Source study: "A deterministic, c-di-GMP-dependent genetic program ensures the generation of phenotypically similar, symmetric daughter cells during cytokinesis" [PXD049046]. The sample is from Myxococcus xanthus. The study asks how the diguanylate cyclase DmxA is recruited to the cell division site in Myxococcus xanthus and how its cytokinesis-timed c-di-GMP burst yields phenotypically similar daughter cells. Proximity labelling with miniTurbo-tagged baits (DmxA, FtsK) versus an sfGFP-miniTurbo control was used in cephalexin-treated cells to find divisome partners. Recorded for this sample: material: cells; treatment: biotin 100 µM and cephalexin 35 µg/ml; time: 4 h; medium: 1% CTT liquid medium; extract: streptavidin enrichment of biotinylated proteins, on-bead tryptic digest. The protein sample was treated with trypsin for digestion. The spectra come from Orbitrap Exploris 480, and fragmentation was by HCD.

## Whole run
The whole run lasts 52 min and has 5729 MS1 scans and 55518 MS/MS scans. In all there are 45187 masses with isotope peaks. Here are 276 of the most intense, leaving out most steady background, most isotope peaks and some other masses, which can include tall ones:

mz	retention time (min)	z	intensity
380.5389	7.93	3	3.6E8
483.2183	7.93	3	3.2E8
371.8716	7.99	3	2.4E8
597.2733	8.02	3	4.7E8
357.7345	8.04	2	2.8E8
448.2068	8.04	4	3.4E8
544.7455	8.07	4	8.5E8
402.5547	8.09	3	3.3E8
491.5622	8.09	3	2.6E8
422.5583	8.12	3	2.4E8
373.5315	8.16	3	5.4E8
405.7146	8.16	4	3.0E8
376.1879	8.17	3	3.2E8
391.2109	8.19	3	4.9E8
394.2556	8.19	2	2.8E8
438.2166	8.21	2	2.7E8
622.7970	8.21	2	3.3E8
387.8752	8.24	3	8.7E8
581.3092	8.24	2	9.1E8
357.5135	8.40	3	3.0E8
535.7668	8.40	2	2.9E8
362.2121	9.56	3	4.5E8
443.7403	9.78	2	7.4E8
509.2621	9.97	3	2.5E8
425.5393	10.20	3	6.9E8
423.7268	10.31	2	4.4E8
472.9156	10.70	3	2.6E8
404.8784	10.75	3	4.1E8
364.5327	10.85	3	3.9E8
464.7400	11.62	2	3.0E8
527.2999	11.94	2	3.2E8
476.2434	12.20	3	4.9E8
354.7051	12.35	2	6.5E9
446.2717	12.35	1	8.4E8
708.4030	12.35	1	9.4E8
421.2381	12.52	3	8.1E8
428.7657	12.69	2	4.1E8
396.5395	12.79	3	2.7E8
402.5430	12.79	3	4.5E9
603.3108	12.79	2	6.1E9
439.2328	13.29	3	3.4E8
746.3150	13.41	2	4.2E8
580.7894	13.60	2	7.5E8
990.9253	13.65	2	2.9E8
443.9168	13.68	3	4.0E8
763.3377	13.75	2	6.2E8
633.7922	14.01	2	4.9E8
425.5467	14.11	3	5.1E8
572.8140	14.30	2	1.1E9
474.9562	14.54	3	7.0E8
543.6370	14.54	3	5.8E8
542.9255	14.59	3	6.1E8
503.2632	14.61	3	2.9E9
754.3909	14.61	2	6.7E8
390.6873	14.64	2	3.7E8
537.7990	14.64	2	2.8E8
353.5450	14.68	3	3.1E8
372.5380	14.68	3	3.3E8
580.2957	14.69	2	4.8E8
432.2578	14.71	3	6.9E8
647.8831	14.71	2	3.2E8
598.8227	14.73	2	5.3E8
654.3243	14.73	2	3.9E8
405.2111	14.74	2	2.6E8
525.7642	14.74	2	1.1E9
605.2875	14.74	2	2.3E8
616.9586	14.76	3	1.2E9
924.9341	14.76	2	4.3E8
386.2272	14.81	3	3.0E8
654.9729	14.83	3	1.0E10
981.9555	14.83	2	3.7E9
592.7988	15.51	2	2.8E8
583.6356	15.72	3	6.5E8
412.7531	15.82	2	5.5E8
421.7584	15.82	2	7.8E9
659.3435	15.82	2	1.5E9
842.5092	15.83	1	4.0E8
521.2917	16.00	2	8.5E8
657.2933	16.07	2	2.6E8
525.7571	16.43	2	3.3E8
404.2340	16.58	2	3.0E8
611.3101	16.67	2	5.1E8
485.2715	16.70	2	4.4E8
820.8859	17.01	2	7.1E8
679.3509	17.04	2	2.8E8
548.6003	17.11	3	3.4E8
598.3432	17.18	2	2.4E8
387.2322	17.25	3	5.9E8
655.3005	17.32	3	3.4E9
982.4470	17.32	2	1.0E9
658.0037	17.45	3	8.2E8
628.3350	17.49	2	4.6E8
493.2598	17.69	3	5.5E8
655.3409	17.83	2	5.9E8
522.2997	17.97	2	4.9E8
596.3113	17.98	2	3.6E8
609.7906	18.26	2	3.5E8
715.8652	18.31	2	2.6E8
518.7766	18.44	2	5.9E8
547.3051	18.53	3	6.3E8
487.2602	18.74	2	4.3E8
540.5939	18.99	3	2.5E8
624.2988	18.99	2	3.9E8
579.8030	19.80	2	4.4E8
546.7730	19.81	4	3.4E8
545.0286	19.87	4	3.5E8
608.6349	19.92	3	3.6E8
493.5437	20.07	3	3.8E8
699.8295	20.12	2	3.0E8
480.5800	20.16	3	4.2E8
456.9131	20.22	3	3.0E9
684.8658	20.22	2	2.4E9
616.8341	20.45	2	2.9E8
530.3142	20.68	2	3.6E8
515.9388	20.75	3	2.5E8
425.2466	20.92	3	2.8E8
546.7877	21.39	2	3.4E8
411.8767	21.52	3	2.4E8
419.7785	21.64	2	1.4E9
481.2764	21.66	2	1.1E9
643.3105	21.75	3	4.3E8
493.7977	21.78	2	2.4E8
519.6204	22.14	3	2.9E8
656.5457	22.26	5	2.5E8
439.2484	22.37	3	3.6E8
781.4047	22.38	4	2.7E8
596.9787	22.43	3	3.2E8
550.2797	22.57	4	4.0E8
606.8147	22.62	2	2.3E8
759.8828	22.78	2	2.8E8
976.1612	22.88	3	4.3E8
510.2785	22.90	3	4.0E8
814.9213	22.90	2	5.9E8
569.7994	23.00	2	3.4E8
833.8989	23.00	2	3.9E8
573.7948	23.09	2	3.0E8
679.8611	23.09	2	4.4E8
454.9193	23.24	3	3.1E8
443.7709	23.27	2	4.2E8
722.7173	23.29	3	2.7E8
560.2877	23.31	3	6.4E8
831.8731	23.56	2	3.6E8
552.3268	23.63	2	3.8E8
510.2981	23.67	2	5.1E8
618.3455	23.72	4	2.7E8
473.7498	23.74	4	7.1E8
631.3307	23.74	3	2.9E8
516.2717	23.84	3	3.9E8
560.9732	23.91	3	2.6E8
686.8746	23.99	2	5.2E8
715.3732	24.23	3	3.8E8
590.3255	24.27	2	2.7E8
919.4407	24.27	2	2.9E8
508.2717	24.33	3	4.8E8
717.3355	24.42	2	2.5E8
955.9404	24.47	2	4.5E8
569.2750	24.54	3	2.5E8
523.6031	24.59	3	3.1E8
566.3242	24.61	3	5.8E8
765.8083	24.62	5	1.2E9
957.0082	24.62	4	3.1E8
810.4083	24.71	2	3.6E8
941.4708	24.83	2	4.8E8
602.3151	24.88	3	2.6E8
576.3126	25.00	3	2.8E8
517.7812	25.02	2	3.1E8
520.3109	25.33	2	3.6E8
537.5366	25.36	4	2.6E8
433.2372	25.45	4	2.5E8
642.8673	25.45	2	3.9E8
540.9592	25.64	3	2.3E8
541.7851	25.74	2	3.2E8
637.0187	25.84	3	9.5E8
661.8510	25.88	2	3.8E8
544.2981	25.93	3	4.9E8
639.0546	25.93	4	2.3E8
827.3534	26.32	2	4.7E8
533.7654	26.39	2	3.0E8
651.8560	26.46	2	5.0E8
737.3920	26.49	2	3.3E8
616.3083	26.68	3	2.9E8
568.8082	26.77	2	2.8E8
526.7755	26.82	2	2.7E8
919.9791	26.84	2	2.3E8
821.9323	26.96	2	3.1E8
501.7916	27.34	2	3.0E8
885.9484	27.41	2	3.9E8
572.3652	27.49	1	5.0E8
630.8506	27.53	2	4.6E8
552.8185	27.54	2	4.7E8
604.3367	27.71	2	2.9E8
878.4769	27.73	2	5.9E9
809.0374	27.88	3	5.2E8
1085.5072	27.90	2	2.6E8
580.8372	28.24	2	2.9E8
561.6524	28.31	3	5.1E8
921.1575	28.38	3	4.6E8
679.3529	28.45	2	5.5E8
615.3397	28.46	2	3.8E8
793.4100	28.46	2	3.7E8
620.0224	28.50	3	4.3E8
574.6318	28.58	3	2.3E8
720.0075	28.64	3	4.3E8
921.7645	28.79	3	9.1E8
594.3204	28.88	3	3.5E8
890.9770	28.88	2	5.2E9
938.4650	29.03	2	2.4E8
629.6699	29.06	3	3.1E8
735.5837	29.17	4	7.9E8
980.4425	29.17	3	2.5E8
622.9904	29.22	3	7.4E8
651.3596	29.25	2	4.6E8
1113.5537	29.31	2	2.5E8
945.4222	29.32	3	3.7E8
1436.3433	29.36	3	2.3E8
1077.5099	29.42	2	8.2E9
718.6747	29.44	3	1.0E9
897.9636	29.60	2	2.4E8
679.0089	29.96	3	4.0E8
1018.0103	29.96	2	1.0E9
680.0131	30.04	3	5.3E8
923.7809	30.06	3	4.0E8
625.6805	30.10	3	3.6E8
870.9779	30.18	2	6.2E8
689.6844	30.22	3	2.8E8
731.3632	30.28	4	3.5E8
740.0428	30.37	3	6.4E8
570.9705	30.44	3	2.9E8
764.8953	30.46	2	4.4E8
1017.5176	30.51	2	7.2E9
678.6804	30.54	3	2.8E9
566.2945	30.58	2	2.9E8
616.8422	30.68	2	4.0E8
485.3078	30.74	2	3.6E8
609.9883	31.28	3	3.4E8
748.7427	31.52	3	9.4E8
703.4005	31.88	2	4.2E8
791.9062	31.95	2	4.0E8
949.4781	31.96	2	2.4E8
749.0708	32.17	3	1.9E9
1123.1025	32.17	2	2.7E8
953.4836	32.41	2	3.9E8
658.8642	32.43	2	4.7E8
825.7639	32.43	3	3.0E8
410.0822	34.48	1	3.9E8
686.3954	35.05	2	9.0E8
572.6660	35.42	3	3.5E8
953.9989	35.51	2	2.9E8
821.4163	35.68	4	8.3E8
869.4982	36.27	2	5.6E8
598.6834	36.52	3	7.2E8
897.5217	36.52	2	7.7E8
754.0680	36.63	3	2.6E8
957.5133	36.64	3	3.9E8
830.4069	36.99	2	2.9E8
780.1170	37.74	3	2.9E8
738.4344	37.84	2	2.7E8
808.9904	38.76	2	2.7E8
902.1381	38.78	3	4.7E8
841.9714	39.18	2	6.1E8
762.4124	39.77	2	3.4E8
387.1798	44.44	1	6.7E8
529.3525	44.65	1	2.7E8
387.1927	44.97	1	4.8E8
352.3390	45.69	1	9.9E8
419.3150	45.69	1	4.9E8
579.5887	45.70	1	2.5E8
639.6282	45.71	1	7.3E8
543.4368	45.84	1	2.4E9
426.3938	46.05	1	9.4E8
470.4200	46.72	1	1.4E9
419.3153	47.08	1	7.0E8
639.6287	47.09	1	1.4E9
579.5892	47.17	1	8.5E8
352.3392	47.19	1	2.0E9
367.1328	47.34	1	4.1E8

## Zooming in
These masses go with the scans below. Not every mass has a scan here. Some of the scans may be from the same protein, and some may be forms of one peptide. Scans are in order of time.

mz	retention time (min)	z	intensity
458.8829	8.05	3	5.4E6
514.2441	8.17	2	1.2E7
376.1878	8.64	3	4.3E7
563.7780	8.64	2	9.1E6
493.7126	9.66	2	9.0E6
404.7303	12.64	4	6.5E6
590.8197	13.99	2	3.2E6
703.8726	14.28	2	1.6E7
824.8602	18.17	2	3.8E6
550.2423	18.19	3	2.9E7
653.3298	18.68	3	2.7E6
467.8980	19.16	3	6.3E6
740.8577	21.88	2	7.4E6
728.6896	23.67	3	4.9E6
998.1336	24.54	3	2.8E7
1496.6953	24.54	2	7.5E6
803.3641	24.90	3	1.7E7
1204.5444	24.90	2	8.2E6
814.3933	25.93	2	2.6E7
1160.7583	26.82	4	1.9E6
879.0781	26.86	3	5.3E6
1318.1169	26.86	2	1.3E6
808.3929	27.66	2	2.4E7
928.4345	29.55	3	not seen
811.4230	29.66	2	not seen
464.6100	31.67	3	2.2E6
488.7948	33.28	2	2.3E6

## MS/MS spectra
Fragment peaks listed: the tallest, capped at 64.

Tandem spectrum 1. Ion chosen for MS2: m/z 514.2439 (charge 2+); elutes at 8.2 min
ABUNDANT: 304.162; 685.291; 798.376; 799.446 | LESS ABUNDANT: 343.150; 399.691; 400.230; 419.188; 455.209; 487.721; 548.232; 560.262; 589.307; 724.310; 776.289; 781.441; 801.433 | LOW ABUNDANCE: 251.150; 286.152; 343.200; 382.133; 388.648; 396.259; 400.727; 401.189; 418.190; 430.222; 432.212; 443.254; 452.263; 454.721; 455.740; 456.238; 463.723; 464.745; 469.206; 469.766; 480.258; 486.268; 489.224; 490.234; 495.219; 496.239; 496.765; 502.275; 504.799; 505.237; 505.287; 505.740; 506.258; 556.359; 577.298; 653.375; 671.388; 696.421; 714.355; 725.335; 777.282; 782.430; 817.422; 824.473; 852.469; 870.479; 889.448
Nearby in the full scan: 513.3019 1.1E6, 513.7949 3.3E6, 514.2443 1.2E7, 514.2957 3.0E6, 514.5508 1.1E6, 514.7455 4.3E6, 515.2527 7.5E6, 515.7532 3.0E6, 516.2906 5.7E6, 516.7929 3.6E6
Peak assignments: 304.16 is y2, 419.19 is y3, 548.23 is y4, 685.29 is y5, 343.15 is y5(2+), 798.38 is y6, 399.69 is y6(2+), 463.72 is y7(2+), 343.20 is b3, 480.26 is b4, 286.15 is y2-18, 454.72 is y7-18(2+), 455.21 is y7-17(2+), 452.26 is a4, 505.24 is prec-18(2+), 251.15 is int. LH, 495.22 is int. LHED
Suggested sequence: TQLHEDER
Estimated confidence: high, 99%
Protein: Molybdopterin oxidoreductase, iron-sulfur binding subunit (MXAN_6079, Q1CZF9)

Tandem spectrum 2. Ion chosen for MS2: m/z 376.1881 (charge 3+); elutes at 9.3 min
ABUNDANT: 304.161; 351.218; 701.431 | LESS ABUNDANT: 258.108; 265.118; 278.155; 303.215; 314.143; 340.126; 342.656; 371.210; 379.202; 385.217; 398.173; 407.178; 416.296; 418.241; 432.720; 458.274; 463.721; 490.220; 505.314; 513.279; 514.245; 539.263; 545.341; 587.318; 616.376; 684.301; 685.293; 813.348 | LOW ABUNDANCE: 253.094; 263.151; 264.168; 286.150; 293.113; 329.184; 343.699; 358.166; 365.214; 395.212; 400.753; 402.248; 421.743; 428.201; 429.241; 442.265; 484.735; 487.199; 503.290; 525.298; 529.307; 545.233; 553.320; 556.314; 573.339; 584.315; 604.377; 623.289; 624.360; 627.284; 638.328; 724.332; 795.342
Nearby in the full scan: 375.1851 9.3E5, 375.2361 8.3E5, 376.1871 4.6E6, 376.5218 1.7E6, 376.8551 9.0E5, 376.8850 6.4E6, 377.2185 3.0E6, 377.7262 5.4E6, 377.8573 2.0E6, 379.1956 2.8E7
Relative to scan 1, the neutral mass is about 99.07 Da heavier. Shared peaks include that scan's y2, y5 and y7(2+). Moved by the same mass: scan 1's b3 to 442.27 (b4 here).
Peak assignments: 304.16 is y2, 685.29 is y5, 463.72 is y7(2+), 514.25 is y8(2+), 329.18 is b3, 442.27 is b4, 286.15 is y2-18
Suggested sequence: VTQLHEDER
Estimated confidence: fairly high, 90%
Protein: Molybdopterin oxidoreductase, iron-sulfur binding subunit (MXAN_6079, Q1CZF9)
Further peaks fit a co-eluting peptide: AGEAVPVTTRK [z=3] - 258.11 is b3, 303.22 is y2, 505.31 is y4, 604.38 is y5, 701.43 is y6

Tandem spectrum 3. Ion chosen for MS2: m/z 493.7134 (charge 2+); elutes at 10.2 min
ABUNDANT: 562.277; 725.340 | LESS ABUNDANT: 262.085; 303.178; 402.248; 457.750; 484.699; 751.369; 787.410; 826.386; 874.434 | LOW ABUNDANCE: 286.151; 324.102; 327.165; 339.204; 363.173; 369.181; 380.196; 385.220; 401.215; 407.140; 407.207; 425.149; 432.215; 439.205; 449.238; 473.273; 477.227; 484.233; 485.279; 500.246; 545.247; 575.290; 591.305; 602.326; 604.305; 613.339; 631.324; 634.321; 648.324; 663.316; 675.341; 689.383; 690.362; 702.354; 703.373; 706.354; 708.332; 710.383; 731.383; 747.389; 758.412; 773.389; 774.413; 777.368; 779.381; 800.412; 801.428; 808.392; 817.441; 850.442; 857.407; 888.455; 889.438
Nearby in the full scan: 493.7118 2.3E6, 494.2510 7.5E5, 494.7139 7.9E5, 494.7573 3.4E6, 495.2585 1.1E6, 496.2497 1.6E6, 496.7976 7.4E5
Peak assignments: 303.18 is y2, 402.25 is y3, 562.28 is y4, 725.34 is y5, 363.17 is y5(2+), 826.39 is y6, 262.09 is b2, 425.15 is b3, 286.15 is y2-17, 385.22 is y3-17, 545.25 is y4-17, 407.14 is b3-18, 324.10 is int. YC(cam)
Suggested sequence: C(cam)TYC(cam)VQR
Estimated confidence: high, 99%
Protein: Molybdopterin oxidoreductase, iron-sulfur binding subunit (MXAN_6079, Q1CZF9)

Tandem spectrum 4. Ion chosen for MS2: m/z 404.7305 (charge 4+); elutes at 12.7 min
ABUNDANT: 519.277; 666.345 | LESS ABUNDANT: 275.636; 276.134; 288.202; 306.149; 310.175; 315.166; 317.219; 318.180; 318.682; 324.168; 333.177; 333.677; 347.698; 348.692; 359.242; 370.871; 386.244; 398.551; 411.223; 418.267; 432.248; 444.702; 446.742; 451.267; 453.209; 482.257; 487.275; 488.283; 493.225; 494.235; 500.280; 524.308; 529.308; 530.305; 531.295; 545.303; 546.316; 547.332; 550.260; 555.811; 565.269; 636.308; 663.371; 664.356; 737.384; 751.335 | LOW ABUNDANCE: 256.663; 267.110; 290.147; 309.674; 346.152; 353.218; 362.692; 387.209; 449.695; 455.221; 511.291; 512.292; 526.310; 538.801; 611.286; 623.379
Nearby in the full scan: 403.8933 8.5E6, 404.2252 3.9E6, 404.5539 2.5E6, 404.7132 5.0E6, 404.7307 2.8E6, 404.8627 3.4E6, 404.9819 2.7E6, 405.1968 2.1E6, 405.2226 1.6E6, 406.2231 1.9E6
Peak assignments: 526.31 is y4, 663.37 is y5, 446.74 is y7(2+), 482.26 is y8(2+), 538.80 is y9(2+), 387.21 is y6-18(2+)
Suggested sequence: LKNPSIATQHTLHR
Estimated confidence: medium, 70%
Other candidates: ALLNPQSLLSFVDAK, very low, 5%
The evidence is split between these peptides.
Protein: Molybdopterin oxidoreductase, iron-sulfur binding subunit (MXAN_6079, Q1CZF9), if the peptide is right

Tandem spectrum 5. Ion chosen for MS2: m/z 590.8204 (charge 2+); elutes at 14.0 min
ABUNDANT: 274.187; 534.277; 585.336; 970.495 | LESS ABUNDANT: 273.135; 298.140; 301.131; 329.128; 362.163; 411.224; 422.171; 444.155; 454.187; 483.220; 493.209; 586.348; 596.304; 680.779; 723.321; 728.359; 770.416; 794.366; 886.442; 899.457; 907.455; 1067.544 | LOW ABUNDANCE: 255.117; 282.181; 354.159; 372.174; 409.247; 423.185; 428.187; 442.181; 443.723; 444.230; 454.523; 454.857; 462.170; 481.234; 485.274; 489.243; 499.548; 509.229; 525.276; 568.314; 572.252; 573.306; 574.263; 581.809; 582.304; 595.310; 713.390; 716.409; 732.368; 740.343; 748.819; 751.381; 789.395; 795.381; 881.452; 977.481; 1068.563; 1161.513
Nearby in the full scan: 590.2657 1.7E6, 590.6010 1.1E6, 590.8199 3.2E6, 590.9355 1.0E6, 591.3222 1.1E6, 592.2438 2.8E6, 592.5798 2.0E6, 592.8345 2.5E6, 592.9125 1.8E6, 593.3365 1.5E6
Peak assignments: 274.19 is y2, 585.34 is y5, 713.39 is y6, 770.42 is y7, 899.46 is y8, 970.50 is y9, 1067.54 is y10, 534.28 is y10(2+), 282.18 is b3, 411.22 is b4, 596.30 is b6, 907.46 is b9, 568.31 is y5-17, 881.45 is y8-18, 525.28 is y10-18(2+), 581.81 is prec-18(2+), 582.30 is prec-17(2+), 298.14 is int. PAE, 483.22 is int. PAEGQ
Suggested sequence: LPAEGQPVDVR
Estimated confidence: high, 99%
Protein: Holliday junction branch migration complex subunit RuvA (ruvA, Q1D2J5)

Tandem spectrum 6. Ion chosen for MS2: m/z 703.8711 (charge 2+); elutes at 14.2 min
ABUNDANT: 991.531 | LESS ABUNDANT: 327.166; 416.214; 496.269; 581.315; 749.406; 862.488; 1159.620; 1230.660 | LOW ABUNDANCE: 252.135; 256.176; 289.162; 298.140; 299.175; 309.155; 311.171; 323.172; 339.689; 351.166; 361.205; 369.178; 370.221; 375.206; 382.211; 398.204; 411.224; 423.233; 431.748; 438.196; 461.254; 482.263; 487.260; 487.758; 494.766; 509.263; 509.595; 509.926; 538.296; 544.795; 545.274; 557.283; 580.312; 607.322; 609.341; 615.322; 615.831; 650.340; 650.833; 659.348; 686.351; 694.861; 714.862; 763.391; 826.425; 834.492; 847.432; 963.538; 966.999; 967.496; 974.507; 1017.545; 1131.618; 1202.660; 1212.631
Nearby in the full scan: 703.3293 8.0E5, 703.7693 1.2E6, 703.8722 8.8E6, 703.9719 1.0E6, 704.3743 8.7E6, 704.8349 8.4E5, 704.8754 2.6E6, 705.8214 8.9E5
Peak assignments: 416.21 is y5, 826.43 is y9, 256.18 is b2, 370.22 is b3, 581.32 is b5, 749.41 is b7, 375.21 is b7(2+), 862.49 is b8, 431.75 is b8(2+), 991.53 is b9, 496.27 is b9(2+), 544.80 is b10(2+), 1159.62 is b11, 580.31 is b11(2+), 1230.66 is b12, 615.83 is b12(2+), 659.35 is b13(2+), 398.20 is y5-18, 423.23 is b8-17(2+), 974.51 is b9-17, 487.26 is b9-18(2+), 487.76 is b9-17(2+), 607.32 is b12-17(2+), 650.34 is b13-18(2+), 650.83 is b13-17(2+), 834.49 is a8, 963.54 is a9, 1202.66 is a12, 694.86 is prec-18(2+), 298.14 is int. EPA, 309.16 is int. PNP, 327.17 is int. PAAS, 369.18 is int. EPAA, 411.22 is int. PALE
Suggested sequence: VRNPNPALEPAASA
Estimated confidence: high, 99%
Protein: Molybdopterin oxidoreductase, iron-sulfur binding subunit (MXAN_6079, Q1CZF9)

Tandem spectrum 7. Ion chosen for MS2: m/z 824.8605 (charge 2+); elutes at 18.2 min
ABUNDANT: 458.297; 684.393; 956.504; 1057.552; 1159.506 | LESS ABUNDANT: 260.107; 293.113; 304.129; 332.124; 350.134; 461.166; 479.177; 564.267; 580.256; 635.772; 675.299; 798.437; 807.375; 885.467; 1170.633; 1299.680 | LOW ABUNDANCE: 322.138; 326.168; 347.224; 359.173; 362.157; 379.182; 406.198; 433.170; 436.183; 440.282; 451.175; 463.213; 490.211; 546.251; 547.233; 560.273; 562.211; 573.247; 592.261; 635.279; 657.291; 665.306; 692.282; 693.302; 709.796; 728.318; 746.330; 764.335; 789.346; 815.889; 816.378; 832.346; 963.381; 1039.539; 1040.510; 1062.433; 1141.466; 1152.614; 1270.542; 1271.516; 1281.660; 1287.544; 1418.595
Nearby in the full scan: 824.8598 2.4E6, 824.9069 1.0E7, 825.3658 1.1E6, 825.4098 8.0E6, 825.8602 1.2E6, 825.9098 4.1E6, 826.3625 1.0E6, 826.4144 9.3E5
Peak assignments: 436.18 is y3, 573.25 is y4, 832.35 is y6, 963.38 is y7, 1062.43 is y8, 1159.51 is y9, 580.26 is y9(2+), 1287.54 is y10, 1418.60 is y11, 709.80 is y11(2+), 362.16 is b3, 490.21 is b4, 1141.47 is y9-18, 1270.54 is y10-17, 635.28 is y10-18(2+), 635.77 is y10-17(2+)
Suggested sequence: MVMQPVMC(cam)VHC(cam)EK
Estimated confidence: high, 99%
Protein: Molybdopterin oxidoreductase, iron-sulfur binding subunit (MXAN_6079, Q1CZF9)
Further peaks fit a co-eluting peptide: EGYELTASNPEPITK [z=2] - 350.13 is b3, 458.30 is y4, 479.18 is b4, 592.26 is b5, 684.39 is y6, 693.30 is b6, 798.44 is y7, 885.47 is y8, 956.50 is y9, 1057.55 is y10, 1170.63 is y11, 1299.68 is y12

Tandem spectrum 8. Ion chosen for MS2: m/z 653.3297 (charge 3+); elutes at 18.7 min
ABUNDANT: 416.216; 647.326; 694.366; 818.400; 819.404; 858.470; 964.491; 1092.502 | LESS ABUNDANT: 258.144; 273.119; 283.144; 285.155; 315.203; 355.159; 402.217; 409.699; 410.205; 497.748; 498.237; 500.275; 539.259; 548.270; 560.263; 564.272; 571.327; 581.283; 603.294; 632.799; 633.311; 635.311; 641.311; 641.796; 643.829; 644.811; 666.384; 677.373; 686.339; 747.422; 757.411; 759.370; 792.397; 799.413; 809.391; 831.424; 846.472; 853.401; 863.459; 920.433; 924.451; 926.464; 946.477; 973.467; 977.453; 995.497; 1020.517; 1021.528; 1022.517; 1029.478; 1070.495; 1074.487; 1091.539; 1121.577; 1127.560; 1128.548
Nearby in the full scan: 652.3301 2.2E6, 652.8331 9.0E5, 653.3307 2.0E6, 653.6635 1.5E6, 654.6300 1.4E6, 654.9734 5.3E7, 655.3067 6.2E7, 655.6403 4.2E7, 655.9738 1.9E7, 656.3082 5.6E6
Peak assignments: 677.37 is y6, 792.40 is y7, 863.46 is y8, 964.49 is y9, 1127.56 is y10, 564.27 is y10(2+), 581.28 is b4, 694.37 is b5, 831.42 is b6, 416.22 is b6(2+), 497.75 is b7(2+), 548.27 is b8(2+), 641.31 is b10(2+), 258.14 is y2-18, 946.48 is y9-18, 819.40 is y14-17(2+), 977.45 is b7-17, 539.26 is b8-18(2+), 632.80 is b10-17(2+), 647.33 is prec-18(3+)
Suggested sequence: RFNYLHYTADKTATEK
Estimated confidence: fairly high, 90%
Protein: Molybdopterin oxidoreductase, iron-sulfur binding subunit (MXAN_6079, Q1CZF9)

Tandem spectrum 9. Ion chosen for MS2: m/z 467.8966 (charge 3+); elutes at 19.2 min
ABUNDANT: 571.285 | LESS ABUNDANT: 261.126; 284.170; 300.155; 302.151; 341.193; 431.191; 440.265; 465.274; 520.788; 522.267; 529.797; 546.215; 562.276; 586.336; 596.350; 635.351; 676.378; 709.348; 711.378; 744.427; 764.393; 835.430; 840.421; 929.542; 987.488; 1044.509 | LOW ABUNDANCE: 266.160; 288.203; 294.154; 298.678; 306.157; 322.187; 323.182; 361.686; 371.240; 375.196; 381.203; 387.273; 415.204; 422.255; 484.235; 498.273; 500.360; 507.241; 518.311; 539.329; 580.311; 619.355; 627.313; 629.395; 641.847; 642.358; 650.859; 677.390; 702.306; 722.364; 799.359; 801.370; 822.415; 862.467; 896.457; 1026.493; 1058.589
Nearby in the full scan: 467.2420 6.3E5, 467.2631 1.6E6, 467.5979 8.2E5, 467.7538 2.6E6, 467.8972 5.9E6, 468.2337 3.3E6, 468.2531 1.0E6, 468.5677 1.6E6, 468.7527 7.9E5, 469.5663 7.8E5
Peak assignments: none
Suggested sequence: not identified
Seems to contain ions of: VEIEGKDEIVLR [z=3] - 288.20 is y2, 387.27 is y3, 629.40 is y5, 744.43 is y6, 929.54 is y8, 1058.59 is y9

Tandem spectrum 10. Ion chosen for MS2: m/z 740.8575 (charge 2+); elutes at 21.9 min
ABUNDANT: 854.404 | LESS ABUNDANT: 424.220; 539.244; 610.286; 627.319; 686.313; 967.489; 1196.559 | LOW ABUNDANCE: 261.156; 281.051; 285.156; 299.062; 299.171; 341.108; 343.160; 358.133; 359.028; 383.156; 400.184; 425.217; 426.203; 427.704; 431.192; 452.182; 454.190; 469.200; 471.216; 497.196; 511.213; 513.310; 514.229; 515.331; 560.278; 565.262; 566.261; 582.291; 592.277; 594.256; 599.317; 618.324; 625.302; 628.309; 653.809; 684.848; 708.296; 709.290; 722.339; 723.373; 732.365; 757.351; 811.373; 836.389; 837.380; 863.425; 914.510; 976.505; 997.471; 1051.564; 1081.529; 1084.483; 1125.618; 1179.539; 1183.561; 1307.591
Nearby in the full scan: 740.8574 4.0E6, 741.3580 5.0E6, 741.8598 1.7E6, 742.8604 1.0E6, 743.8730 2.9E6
Peak assignments: 261.16 is y2, 424.22 is y3, 539.24 is y4, 686.31 is y5, 757.35 is y6, 854.40 is y7, 427.70 is y7(2+), 967.49 is y8, 1081.53 is y9, 1196.56 is y10, 285.16 is b3, 400.18 is b4, 514.23 is b5, 836.39 is y7-18, 837.38 is y7-17, 1179.54 is y10-17, 1307.59 is y11-17, 653.81 is y11-18(2+), 383.16 is b4-17, 497.20 is b5-17, 610.29 is b6-17, 343.16 is int. VQD, 358.13 is int. QDN, 431.19 is int. PAFD, 594.26 is int. PAFDY, 708.30 is int. PAFDYN
Suggested sequence: GVQDNLPAFDYNK
Estimated confidence: high, 99%
Protein: Molybdopterin oxidoreductase, iron-sulfur binding subunit (MXAN_6079, Q1CZF9)

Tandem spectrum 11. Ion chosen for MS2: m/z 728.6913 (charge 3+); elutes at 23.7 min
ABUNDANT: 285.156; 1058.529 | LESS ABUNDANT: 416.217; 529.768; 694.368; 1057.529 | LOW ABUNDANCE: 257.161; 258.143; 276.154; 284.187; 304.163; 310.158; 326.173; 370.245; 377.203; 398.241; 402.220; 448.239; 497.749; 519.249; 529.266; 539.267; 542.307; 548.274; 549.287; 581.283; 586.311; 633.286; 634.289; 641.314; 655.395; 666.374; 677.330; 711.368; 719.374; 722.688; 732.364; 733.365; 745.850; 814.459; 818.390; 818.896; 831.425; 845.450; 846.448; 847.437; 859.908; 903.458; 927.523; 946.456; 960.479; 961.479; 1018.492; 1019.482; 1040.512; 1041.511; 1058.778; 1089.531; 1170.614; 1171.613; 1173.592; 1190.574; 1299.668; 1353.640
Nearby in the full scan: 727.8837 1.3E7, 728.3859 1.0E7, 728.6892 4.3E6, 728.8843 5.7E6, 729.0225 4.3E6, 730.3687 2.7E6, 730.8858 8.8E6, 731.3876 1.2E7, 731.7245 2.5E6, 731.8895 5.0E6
Relative to scan 8, this peptide measures about 226.08 Da heavier. The peaks in common include scan 8's b4, b5, b6, b6(2+), b7(2+), b8(2+) and b10(2+). Moved by the same mass: scan 8's y6 to 903.46, y7 to 1018.49, y8 to 1089.53, y9 to 1190.57, y10 to 1353.64.
Peak assignments: 276.15 is y2, 377.20 is y3, 448.24 is y4, 549.29 is y5, 903.46 is y6, 1018.49 is y7, 1089.53 is y8, 1190.57 is y9, 1353.64 is y10, 677.33 is y10(2+), 745.85 is y11(2+), 581.28 is b4, 694.37 is b5, 831.43 is b6, 416.22 is b6(2+), 497.75 is b7(2+), 548.27 is b8(2+), 641.31 is b10(2+), 818.39 is b11(2+), 1019.48 is b15(2+), 258.14 is y2-18, 539.27 is b8-18(2+), 859.91 is b12-18(2+), 946.46 is b14-17(2+), 666.37 is a5, 722.69 is prec-18(3+), 818.90 is b11(2+) isotope
Suggested sequence: RFNYLHYTADK(bio)TATEK
Estimated confidence: fairly high, 90%
Protein: Molybdopterin oxidoreductase, iron-sulfur binding subunit (MXAN_6079, Q1CZF9)

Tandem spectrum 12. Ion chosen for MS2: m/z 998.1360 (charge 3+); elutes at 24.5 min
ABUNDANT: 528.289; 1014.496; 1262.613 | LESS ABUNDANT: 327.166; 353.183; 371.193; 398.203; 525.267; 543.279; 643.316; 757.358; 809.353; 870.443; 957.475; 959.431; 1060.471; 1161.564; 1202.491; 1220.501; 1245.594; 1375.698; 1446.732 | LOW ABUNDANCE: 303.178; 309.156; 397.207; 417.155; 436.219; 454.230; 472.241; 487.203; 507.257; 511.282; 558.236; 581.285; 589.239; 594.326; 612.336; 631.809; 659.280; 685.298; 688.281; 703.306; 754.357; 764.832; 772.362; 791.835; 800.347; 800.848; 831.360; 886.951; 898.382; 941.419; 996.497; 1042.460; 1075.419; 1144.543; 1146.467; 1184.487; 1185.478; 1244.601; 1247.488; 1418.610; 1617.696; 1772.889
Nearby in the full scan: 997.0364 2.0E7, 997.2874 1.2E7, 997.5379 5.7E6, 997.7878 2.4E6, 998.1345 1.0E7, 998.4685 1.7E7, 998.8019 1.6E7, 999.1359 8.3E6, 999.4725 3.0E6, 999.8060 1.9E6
Peak assignments: 303.18 is y2, 528.29 is y4, 643.32 is y5, 757.36 is y6, 870.44 is y7, 957.48 is y8, 1014.50 is y9, 1161.56 is y10, 581.29 is y10(2+), 1262.61 is y11, 631.81 is y11(2+), 1375.70 is y12, 1446.73 is y13, 1772.89 is y16, 886.95 is y16(2+), 371.19 is b3, 472.24 is b4, 543.28 is b5, 703.31 is b6, 831.36 is b7, 959.43 is b8, 1060.47 is b9, 1220.50 is b10, 1418.61 is b12, 1617.70 is b14, 1144.54 is y10-17, 1244.60 is y11-18, 1245.59 is y11-17, 353.18 is b3-18, 454.23 is b4-18, 525.27 is b5-18, 685.30 is b6-18, 941.42 is b8-18, 1042.46 is b9-18, 1202.49 is b10-18, 309.16 is int. PTQ-18, 327.17 is int. PTQ, 398.20 is int. PTQA, 417.16 is int. C(cam)QQ, 612.34 is int. PTQAIT
Suggested sequence: ELQTAC(cam)QQTC(cam)PTQAITFGSLNDPQQR
Estimated confidence: high, 99%
Protein: Molybdopterin oxidoreductase, iron-sulfur binding subunit (MXAN_6079, Q1CZF9)

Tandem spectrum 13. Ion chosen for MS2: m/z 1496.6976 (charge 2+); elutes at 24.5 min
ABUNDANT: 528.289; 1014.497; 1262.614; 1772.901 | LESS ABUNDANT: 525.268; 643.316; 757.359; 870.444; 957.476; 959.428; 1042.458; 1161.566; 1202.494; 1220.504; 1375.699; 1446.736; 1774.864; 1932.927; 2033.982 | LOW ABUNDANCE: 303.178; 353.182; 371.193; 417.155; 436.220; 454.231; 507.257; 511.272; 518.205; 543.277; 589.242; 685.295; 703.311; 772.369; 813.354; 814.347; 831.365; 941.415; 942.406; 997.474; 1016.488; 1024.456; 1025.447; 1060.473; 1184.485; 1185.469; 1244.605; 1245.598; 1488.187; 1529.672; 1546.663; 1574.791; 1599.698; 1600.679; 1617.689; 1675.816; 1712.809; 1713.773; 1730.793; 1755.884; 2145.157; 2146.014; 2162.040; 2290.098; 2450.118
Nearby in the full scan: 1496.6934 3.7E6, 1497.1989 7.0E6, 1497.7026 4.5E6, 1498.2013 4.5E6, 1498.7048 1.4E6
The same neutral mass as scan 12, in a different charge state and at about the same time. The peaks in common include that scan's y7, y8, y9, y10, y11, y12, y13 and y16.
Peak assignments: 303.18 is y2, 528.29 is y4, 643.32 is y5, 757.36 is y6, 870.44 is y7, 957.48 is y8, 1014.50 is y9, 1161.57 is y10, 1262.61 is y11, 1375.70 is y12, 1446.74 is y13, 1574.79 is y14, 1772.90 is y16, 1932.93 is y17, 2033.98 is y18, 2162.04 is y19, 2290.10 is y20, 2450.12 is y21, 371.19 is b3, 543.28 is b5, 703.31 is b6, 831.37 is b7, 959.43 is b8, 1060.47 is b9, 1220.50 is b10, 1546.66 is b13, 1617.69 is b14, 1730.79 is b15, 997.47 is y9-17, 1244.61 is y11-18, 1245.60 is y11-17, 353.18 is b3-18, 454.23 is b4-18, 525.27 is b5-18, 685.30 is b6-18, 813.35 is b7-18, 814.35 is b7-17, 941.42 is b8-18, 942.41 is b8-17, 1042.46 is b9-18, 1202.49 is b10-18, 1599.70 is b14-18, 1600.68 is b14-17, 1713.77 is b15-17, 1488.19 is prec-17(2+), 417.16 is int. C(cam)QQ, 518.21 is int. C(cam)QQT
Suggested sequence: ELQTAC(cam)QQTC(cam)PTQAITFGSLNDPQQR
Estimated confidence: high, 99%
Protein: Molybdopterin oxidoreductase, iron-sulfur binding subunit (MXAN_6079, Q1CZF9)

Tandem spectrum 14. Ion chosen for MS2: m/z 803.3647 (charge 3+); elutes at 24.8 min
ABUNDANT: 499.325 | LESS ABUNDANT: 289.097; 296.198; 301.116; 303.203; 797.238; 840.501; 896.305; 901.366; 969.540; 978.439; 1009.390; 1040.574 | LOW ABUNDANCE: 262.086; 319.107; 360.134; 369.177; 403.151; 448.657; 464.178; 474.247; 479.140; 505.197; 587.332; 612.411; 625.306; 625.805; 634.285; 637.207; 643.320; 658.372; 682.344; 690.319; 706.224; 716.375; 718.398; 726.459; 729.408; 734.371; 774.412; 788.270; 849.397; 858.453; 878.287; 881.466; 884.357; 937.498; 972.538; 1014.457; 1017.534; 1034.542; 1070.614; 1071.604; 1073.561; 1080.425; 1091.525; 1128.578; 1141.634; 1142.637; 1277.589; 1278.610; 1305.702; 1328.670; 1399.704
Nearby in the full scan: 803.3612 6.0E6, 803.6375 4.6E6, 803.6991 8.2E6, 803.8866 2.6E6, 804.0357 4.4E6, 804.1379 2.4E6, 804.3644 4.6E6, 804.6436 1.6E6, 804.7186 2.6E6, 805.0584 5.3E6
Peak assignments: 303.20 is y3, 499.33 is y5, 612.41 is y6, 726.46 is y7, 840.50 is y8, 969.54 is y9, 1040.57 is y10, 1328.67 is y12, 1399.70 is y13, 262.09 is b2, 319.11 is b3, 479.14 is b4, 637.21 is b6, 797.24 is b7, 896.31 is b8, 1009.39 is b9, 1080.43 is b10, 878.29 is b8-18, 289.10 is int. C(cam)Q, 296.20 is int. PVV, 360.13 is int. AC(cam)Q
Suggested sequence: C(cam)TGC(cam)SAC(cam)VIAC(cam)QAENNIPVVGK
Estimated confidence: high, 99%
Protein: Molybdopterin oxidoreductase, iron-sulfur binding subunit (MXAN_6079, Q1CZF9)
Further peaks fit a co-eluting peptide: KETVDTYHGTAVKDPYQWLEDSSDAQVK [z=4] - 734.37 is y7, 849.40 is y8, 978.44 is y9, 1091.53 is y10

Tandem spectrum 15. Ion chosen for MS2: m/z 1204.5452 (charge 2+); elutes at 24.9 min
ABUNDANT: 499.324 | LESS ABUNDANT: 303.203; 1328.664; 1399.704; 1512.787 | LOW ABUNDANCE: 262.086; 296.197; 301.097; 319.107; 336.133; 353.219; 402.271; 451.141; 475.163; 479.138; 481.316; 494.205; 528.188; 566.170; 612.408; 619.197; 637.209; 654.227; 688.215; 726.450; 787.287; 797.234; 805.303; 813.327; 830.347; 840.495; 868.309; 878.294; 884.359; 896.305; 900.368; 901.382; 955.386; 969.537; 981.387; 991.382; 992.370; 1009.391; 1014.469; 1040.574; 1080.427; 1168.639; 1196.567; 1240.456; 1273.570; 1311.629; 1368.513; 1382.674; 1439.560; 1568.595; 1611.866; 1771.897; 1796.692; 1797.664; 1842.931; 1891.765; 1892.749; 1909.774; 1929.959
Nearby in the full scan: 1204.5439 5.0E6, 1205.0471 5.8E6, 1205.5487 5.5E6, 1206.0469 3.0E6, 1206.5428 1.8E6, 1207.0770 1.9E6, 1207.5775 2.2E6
Same neutral mass as scan 14, in a different charge state and at about the same time. Shared peaks include that scan's y5, y6, y7, y8, y9, y10, y12 and y13.
Peak assignments: 303.20 is y3, 402.27 is y4, 499.32 is y5, 612.41 is y6, 726.45 is y7, 840.50 is y8, 969.54 is y9, 1040.57 is y10, 1168.64 is y11, 1328.66 is y12, 1399.70 is y13, 1512.79 is y14, 1611.87 is y15, 1771.90 is y16, 1842.93 is y17, 1929.96 is y18, 262.09 is b2, 319.11 is b3, 479.14 is b4, 566.17 is b5, 637.21 is b6, 797.23 is b7, 896.31 is b8, 1009.39 is b9, 1080.43 is b10, 1240.46 is b11, 1368.51 is b12, 1439.56 is b13, 1568.60 is b14, 1796.69 is b16, 1909.77 is b17, 1311.63 is y12-17, 1382.67 is y13-17, 301.10 is b3-18, 619.20 is b6-18, 878.29 is b8-18, 991.38 is b9-18, 1891.77 is b17-18, 1892.75 is b17-17, 451.14 is a4, 868.31 is a8, 296.20 is int. PVV, 353.22 is int. PVVG
Suggested sequence: C(cam)TGC(cam)SAC(cam)VIAC(cam)QAENNIPVVGK
Estimated confidence: high, 99%
Protein: Molybdopterin oxidoreductase, iron-sulfur binding subunit (MXAN_6079, Q1CZF9)

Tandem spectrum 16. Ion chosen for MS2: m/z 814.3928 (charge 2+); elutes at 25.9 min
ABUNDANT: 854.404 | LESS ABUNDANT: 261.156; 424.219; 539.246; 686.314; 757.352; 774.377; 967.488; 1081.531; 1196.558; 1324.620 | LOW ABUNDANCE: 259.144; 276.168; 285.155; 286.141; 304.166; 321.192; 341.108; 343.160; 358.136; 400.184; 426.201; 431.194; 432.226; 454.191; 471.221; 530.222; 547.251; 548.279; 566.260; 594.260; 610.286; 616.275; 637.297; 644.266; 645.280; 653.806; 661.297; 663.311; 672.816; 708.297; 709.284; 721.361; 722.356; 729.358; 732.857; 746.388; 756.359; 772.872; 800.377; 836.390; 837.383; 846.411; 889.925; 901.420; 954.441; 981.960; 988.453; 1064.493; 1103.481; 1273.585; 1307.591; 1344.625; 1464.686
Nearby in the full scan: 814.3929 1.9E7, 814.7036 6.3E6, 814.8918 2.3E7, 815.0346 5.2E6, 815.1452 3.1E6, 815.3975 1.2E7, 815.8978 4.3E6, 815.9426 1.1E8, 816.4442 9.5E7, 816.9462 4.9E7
Against scan 10, this peptide measures about 147.07 Da heavier. Recurring here: scan 10's y3, y4, y5, y6, y7, y8, y9 and y10. Moved by the same mass: scan 10's b3 to 432.23 (b4 here), b4 to 547.25 (b5 here), b5 to 661.30 (b6 here).
Peak assignments: 261.16 is y2, 424.22 is y3, 539.25 is y4, 686.31 is y5, 757.35 is y6, 854.40 is y7, 967.49 is y8, 1081.53 is y9, 1196.56 is y10, 1324.62 is y11, 304.17 is b3, 432.23 is b4, 547.25 is b5, 661.30 is b6, 774.38 is b7, 836.39 is y7-18, 837.38 is y7-17, 1307.59 is y11-17, 653.81 is y11-18(2+), 530.22 is b5-17, 644.27 is b6-17, 276.17 is a3, 746.39 is a7, 285.16 is int. GVQ, 343.16 is int. VQD, 358.14 is int. QDN, 400.18 is int. GVQD, 431.19 is int. PAFD, 471.22 is int. QDNL, 594.26 is int. PAFDY, 708.30 is int. PAFDYN
Suggested sequence: FGVQDNLPAFDYNK
Estimated confidence: high, 99%
Protein: Molybdopterin oxidoreductase, iron-sulfur binding subunit (MXAN_6079, Q1CZF9)
Further peaks fit a co-eluting peptide: VADTM(ox)ESFTVAGIDSTHDEMLR [z=3] - 286.14 is b3, 663.31 is y5, 800.38 is y6, 901.42 is y7, 988.45 is y8, 1103.48 is y9, 1273.59 is y11, 1344.63 is y12

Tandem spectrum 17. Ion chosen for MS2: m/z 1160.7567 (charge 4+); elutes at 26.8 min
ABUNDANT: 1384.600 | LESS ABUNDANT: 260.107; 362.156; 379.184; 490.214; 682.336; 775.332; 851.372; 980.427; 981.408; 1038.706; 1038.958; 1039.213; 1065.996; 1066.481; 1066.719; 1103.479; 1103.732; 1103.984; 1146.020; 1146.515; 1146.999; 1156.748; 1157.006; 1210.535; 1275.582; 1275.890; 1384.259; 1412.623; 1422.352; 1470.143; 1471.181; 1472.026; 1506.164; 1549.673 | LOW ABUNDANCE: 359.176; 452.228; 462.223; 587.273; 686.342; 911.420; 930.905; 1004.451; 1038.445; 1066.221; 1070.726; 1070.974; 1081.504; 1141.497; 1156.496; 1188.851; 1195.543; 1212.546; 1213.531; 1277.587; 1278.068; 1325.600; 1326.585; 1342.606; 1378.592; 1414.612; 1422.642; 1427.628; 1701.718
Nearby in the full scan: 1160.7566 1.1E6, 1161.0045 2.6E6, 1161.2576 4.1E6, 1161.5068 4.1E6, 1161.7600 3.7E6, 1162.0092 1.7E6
Peak assignments: 452.23 is y3, 682.34 is y5, 911.42 is y7, 1081.50 is y9, 1210.54 is y10, 1325.60 is y11, 1412.62 is y12, 1549.67 is y13, 775.33 is y13(2+), 1066.00 is y19(2+), 1146.02 is y20(2+), 1195.54 is y21(2+), 1470.14 is y25(2+), 980.43 is y25(3+), 1188.85 is y30(3+), 1384.26 is y35(3+), 362.16 is b3, 490.21 is b4, 587.27 is b5, 686.34 is b6, 1213.53 is b10, 1701.72 is b14, 851.37 is b14(2+), 462.22 is a4, 1156.50 is prec-17(4+), 359.18 is int. VMQ, 1146.52 is y20(2+) isotope, 1156.75 is prec-17(4+) isotope, 1157.01 is prec-17(4+) 2nd isotope, 1384.60 is y35(3+) isotope
Suggested sequence: MVMQPVMC(cam)VHC(cam)EKAPC(cam)EYVC(cam)PVNATVHSDEGLNDMVYNR
Estimated confidence: fairly high, 90%
Protein: Molybdopterin oxidoreductase, iron-sulfur binding subunit (MXAN_6079, Q1CZF9)

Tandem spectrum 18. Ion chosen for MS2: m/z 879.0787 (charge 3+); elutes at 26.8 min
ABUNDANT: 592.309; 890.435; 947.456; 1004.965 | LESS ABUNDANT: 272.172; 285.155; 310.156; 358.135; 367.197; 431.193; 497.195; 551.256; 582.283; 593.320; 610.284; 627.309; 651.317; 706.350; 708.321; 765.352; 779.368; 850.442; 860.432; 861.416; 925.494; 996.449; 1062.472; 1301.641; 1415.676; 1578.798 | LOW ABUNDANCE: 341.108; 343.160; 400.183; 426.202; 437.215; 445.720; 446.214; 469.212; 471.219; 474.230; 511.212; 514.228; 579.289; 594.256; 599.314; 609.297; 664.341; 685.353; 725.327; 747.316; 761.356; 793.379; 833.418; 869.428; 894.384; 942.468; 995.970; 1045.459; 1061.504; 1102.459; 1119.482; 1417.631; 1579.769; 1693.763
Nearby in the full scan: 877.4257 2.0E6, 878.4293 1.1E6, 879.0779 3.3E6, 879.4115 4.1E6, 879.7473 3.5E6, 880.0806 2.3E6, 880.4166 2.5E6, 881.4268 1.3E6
Relative to scan 10, this peptide measures about 1154.51 Da heavier. Recurring here: scan 10's b3, b4 and b5. Moved by the same mass, divided by the ion's charge: that scan's y2 to 1415.68 (y11 here), y4 to 1693.76 (y13 here), y7(2+) to 1004.97 (y16(2+) here).
Peak assignments: 367.20 is y3, 592.31 is y5, 706.35 is y6, 793.38 is y7, 890.44 is y8, 445.72 is y8(2+), 947.46 is y9, 474.23 is y9(2+), 1301.64 is y10, 651.32 is y10(2+), 1415.68 is y11, 1693.76 is y13, 1004.97 is y16(2+), 1061.50 is y17(2+), 285.16 is b3, 400.18 is b4, 514.23 is b5, 627.31 is b6, 942.47 is b9, 996.45 is y16-17(2+), 497.20 is b5-17, 609.30 is b6-18, 610.28 is b6-17, 1062.47 is b18-17(2+), 599.31 is a6, 343.16 is int. VQD, 358.14 is int. QDN, 431.19 is int. PAFD, 471.22 is int. QDNL, 594.26 is int. PAFDY, 747.32 is int. DYNK(bio)
Suggested sequence: GVQDNLPAFDYNK(bio)GPSNPQGYK
Estimated confidence: fairly high, 90%
Protein: Molybdopterin oxidoreductase, iron-sulfur binding subunit (MXAN_6079, Q1CZF9)

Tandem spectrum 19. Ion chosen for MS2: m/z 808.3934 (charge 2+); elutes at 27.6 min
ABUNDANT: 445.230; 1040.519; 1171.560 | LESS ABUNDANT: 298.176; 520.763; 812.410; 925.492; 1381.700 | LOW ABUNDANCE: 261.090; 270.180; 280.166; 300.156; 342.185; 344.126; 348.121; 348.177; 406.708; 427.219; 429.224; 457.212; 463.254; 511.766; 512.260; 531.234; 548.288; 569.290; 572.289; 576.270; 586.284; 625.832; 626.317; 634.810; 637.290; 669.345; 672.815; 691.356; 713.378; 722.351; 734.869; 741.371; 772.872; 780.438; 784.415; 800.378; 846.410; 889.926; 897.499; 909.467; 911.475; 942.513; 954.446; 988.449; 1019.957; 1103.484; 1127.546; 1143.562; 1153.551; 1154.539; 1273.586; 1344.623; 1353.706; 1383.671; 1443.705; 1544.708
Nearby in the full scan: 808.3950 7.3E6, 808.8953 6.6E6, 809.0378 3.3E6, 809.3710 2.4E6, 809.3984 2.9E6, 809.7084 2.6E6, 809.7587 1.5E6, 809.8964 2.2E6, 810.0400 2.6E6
Peak assignments: 348.18 is y3, 445.23 is y4, 576.27 is y5, 261.09 is b2, 531.23 is b4, 741.37 is b6, 812.41 is b7, 406.71 is b7(2+), 925.49 is b8, 463.25 is b8(2+), 1040.52 is b9, 520.76 is b9(2+), 1171.56 is b10, 586.28 is b10(2+), 634.81 is b11(2+), 1381.70 is b12, 691.36 is b12(2+), 734.87 is b13(2+), 427.22 is y4-18, 669.35 is y12-18(2+), 1153.55 is b10-18, 1154.54 is b10-17, 713.38 is a6, 784.42 is a7, 897.50 is a8, 1143.56 is a10, 1353.71 is a12, 280.17 is int. PLS-18, 298.18 is int. PLS, 300.16 is int. ALD, 342.19 is int. MPL, 344.13 is int. DMP, 457.21 is int. LDMP
Suggested sequence: MENRPLALDMPLSE
Estimated confidence: high, 99%
Protein: Molybdopterin oxidoreductase, iron-sulfur binding subunit (MXAN_6079, Q1CZF9)

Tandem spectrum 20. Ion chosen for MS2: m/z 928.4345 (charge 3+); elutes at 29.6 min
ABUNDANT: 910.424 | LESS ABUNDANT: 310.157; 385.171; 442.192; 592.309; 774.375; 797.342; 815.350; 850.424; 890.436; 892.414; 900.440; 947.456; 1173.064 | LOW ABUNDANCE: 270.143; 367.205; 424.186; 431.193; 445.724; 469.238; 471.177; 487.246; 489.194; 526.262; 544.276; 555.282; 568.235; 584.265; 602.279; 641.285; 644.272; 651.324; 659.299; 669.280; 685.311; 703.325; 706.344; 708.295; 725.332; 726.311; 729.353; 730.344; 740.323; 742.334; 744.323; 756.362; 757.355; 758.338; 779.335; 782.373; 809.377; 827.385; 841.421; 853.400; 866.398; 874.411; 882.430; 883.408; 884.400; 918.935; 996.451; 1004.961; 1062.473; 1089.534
Peak assignments: 592.31 is y5, 706.34 is y6, 890.44 is y8, 445.72 is y8(2+), 947.46 is y9, 651.32 is y10(2+), 1004.96 is y16(2+), 774.38 is b7, 1089.53 is b10, 996.45 is y16-17(2+), 644.27 is b6-17, 756.36 is b7-18, 757.36 is b7-17, 431.19 is int. PAFD, 708.30 is int. PAFDYN
Suggested sequence: FGVQDNLPAFDYNK(bio)GPSNPQGYK at M+1
Estimated confidence: low, 40%
Protein: Molybdopterin oxidoreductase, iron-sulfur binding subunit (MXAN_6079, Q1CZF9), if the peptide is right

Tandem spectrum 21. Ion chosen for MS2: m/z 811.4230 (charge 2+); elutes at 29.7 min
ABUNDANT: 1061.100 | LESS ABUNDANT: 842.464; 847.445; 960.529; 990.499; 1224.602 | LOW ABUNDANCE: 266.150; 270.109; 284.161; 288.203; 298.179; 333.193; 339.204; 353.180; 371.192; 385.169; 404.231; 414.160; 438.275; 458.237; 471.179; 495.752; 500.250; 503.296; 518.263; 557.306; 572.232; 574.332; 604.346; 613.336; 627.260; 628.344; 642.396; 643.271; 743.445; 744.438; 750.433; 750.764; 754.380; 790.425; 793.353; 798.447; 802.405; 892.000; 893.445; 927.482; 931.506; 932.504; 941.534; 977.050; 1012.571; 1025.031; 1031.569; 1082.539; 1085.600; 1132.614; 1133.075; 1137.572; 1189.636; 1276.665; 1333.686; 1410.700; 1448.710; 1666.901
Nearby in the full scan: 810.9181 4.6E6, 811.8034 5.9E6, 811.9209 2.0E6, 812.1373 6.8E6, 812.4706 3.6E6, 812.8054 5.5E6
Peak assignments: none
Suggested sequence: unknown

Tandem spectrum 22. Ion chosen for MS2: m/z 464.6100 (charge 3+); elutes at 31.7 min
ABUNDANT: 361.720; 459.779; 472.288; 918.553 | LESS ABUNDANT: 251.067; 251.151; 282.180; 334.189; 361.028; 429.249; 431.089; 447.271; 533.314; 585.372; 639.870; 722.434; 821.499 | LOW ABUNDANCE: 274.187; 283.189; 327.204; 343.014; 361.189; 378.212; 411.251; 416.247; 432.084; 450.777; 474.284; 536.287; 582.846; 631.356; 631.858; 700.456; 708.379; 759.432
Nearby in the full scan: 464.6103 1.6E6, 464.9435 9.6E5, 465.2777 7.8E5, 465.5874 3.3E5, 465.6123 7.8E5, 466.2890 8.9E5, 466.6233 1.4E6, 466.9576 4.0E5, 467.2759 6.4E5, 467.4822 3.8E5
Peak assignments: 472.29 is y4, 585.37 is y5, 722.43 is y6, 361.72 is y6(2+), 821.50 is y7, 411.25 is y7(2+), 918.55 is y8, 459.78 is y8(2+), 533.31 is y9(2+), 582.85 is y10(2+), 639.87 is y11(2+), 327.20 is b3, 450.78 is y8-18(2+), 631.36 is y11-17(2+), 251.15 is int. HL, 334.19 is int. PVH, 361.19 is int. NVF, 447.27 is int. PVHL, 631.86 is y11-17(2+) isotope
Suggested sequence: LNVFPVHLPSLR
Estimated confidence: high, 99%
Protein: Sigma-54-dependent Fis family transcriptional regulator (HNV28_14245, A0A7Y4IHQ5)

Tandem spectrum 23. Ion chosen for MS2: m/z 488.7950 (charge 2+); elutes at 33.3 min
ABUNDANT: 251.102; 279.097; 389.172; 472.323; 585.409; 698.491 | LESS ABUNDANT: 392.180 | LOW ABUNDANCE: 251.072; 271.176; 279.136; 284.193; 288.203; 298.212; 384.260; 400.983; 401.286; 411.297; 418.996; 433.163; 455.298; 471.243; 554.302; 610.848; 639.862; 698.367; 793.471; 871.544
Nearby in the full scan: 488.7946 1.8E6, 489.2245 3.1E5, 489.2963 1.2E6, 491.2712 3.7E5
Peak assignments: 288.20 is y2, 401.29 is y3, 472.32 is y4, 585.41 is y5, 698.49 is y6, 279.10 is b2, 392.18 is b3, 271.18 is y2-17, 384.26 is y3-17, 455.30 is y4-17, 251.10 is a2, 298.21 is int. LIA, 411.30 is int. LIAL
Suggested sequence: DYLIALLR
Estimated confidence: high, 99%
Protein: Sigma-54-dependent Fis family transcriptional regulator (HNV28_14245, A0A7Y4IHQ5)

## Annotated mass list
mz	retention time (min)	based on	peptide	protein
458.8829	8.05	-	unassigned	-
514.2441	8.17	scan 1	TQLHEDER	Molybdopterin oxidoreductase, iron-sulfur binding subunit (Q1CZF9)
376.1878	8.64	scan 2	VTQLHEDER	Molybdopterin oxidoreductase, iron-sulfur binding subunit (Q1CZF9)
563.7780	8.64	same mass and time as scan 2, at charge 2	VTQLHEDER	Molybdopterin oxidoreductase, iron-sulfur binding subunit (Q1CZF9)
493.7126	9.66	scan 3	C(cam)TYC(cam)VQR	Molybdopterin oxidoreductase, iron-sulfur binding subunit (Q1CZF9)
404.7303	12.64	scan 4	LKNPSIATQHTLHR (uncertain)	Molybdopterin oxidoreductase, iron-sulfur binding subunit (Q1CZF9), if the peptide is right
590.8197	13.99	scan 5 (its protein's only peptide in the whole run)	LPAEGQPVDVR	ruvA (rests on one peptide)
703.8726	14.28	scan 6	VRNPNPALEPAASA	Molybdopterin oxidoreductase, iron-sulfur binding subunit (Q1CZF9)
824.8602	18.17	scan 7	MVMQPVMC(cam)VHC(cam)EK	Molybdopterin oxidoreductase, iron-sulfur binding subunit (Q1CZF9)
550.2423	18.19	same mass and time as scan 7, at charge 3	MVMQPVMC(cam)VHC(cam)EK	Molybdopterin oxidoreductase, iron-sulfur binding subunit (Q1CZF9)
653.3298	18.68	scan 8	RFNYLHYTADKTATEK	Molybdopterin oxidoreductase, iron-sulfur binding subunit (Q1CZF9)
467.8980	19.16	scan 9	unassigned	-
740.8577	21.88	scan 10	GVQDNLPAFDYNK	Molybdopterin oxidoreductase, iron-sulfur binding subunit (Q1CZF9)
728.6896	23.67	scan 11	RFNYLHYTADK(bio)TATEK	Molybdopterin oxidoreductase, iron-sulfur binding subunit (Q1CZF9)
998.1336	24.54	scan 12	ELQTAC(cam)QQTC(cam)PTQAITFGSLNDPQQR	Molybdopterin oxidoreductase, iron-sulfur binding subunit (Q1CZF9)
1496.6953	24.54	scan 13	ELQTAC(cam)QQTC(cam)PTQAITFGSLNDPQQR	Molybdopterin oxidoreductase, iron-sulfur binding subunit (Q1CZF9)
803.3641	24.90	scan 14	C(cam)TGC(cam)SAC(cam)VIAC(cam)QAENNIPVVGK	Molybdopterin oxidoreductase, iron-sulfur binding subunit (Q1CZF9)
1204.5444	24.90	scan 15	C(cam)TGC(cam)SAC(cam)VIAC(cam)QAENNIPVVGK	Molybdopterin oxidoreductase, iron-sulfur binding subunit (Q1CZF9)
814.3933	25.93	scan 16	FGVQDNLPAFDYNK	Molybdopterin oxidoreductase, iron-sulfur binding subunit (Q1CZF9)
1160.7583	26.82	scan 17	MVMQPVMC(cam)VHC(cam)EKAPC(cam)EYVC(cam)PVNATVHSDEGLNDMVYNR	Molybdopterin oxidoreductase, iron-sulfur binding subunit (Q1CZF9)
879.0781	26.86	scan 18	GVQDNLPAFDYNK(bio)GPSNPQGYK	Molybdopterin oxidoreductase, iron-sulfur binding subunit (Q1CZF9)
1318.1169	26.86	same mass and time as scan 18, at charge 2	GVQDNLPAFDYNK(bio)GPSNPQGYK	Molybdopterin oxidoreductase, iron-sulfur binding subunit (Q1CZF9)
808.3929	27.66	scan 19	MENRPLALDMPLSE	Molybdopterin oxidoreductase, iron-sulfur binding subunit (Q1CZF9)
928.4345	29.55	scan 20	FGVQDNLPAFDYNK(bio)GPSNPQGYK at M+1 (only a guess)	Molybdopterin oxidoreductase, iron-sulfur binding subunit (Q1CZF9), if the peptide is right
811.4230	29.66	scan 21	unassigned	-
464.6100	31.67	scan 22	LNVFPVHLPSLR	Sigma-54-dependent Fis family transcriptional regulator (A0A7Y4IHQ5)
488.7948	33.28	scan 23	DYLIALLR	Sigma-54-dependent Fis family transcriptional regulator (A0A7Y4IHQ5)

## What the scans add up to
- Scans 1, 2, 3, 6, 7, 8, 10, 11, 12, 13, 14, 15, 16, 17, 18 and 19: 13 peptides of Molybdopterin oxidoreductase, iron-sulfur binding subunit (MXAN_6079, Q1CZF9). These scans cover residues 763-776, 797-819, 829-850, 877-915, 932-947, 965-971, 990-1024 and 1044-1057 of its 1064 residues. Scans 4 and 20 may belong here too.
- Scans 22 and 23: 2 peptides of Sigma-54-dependent Fis family transcriptional regulator (HNV28_14245, A0A7Y4IHQ5). These scans cover residues 305-316 and 421-428 of its 466 residues.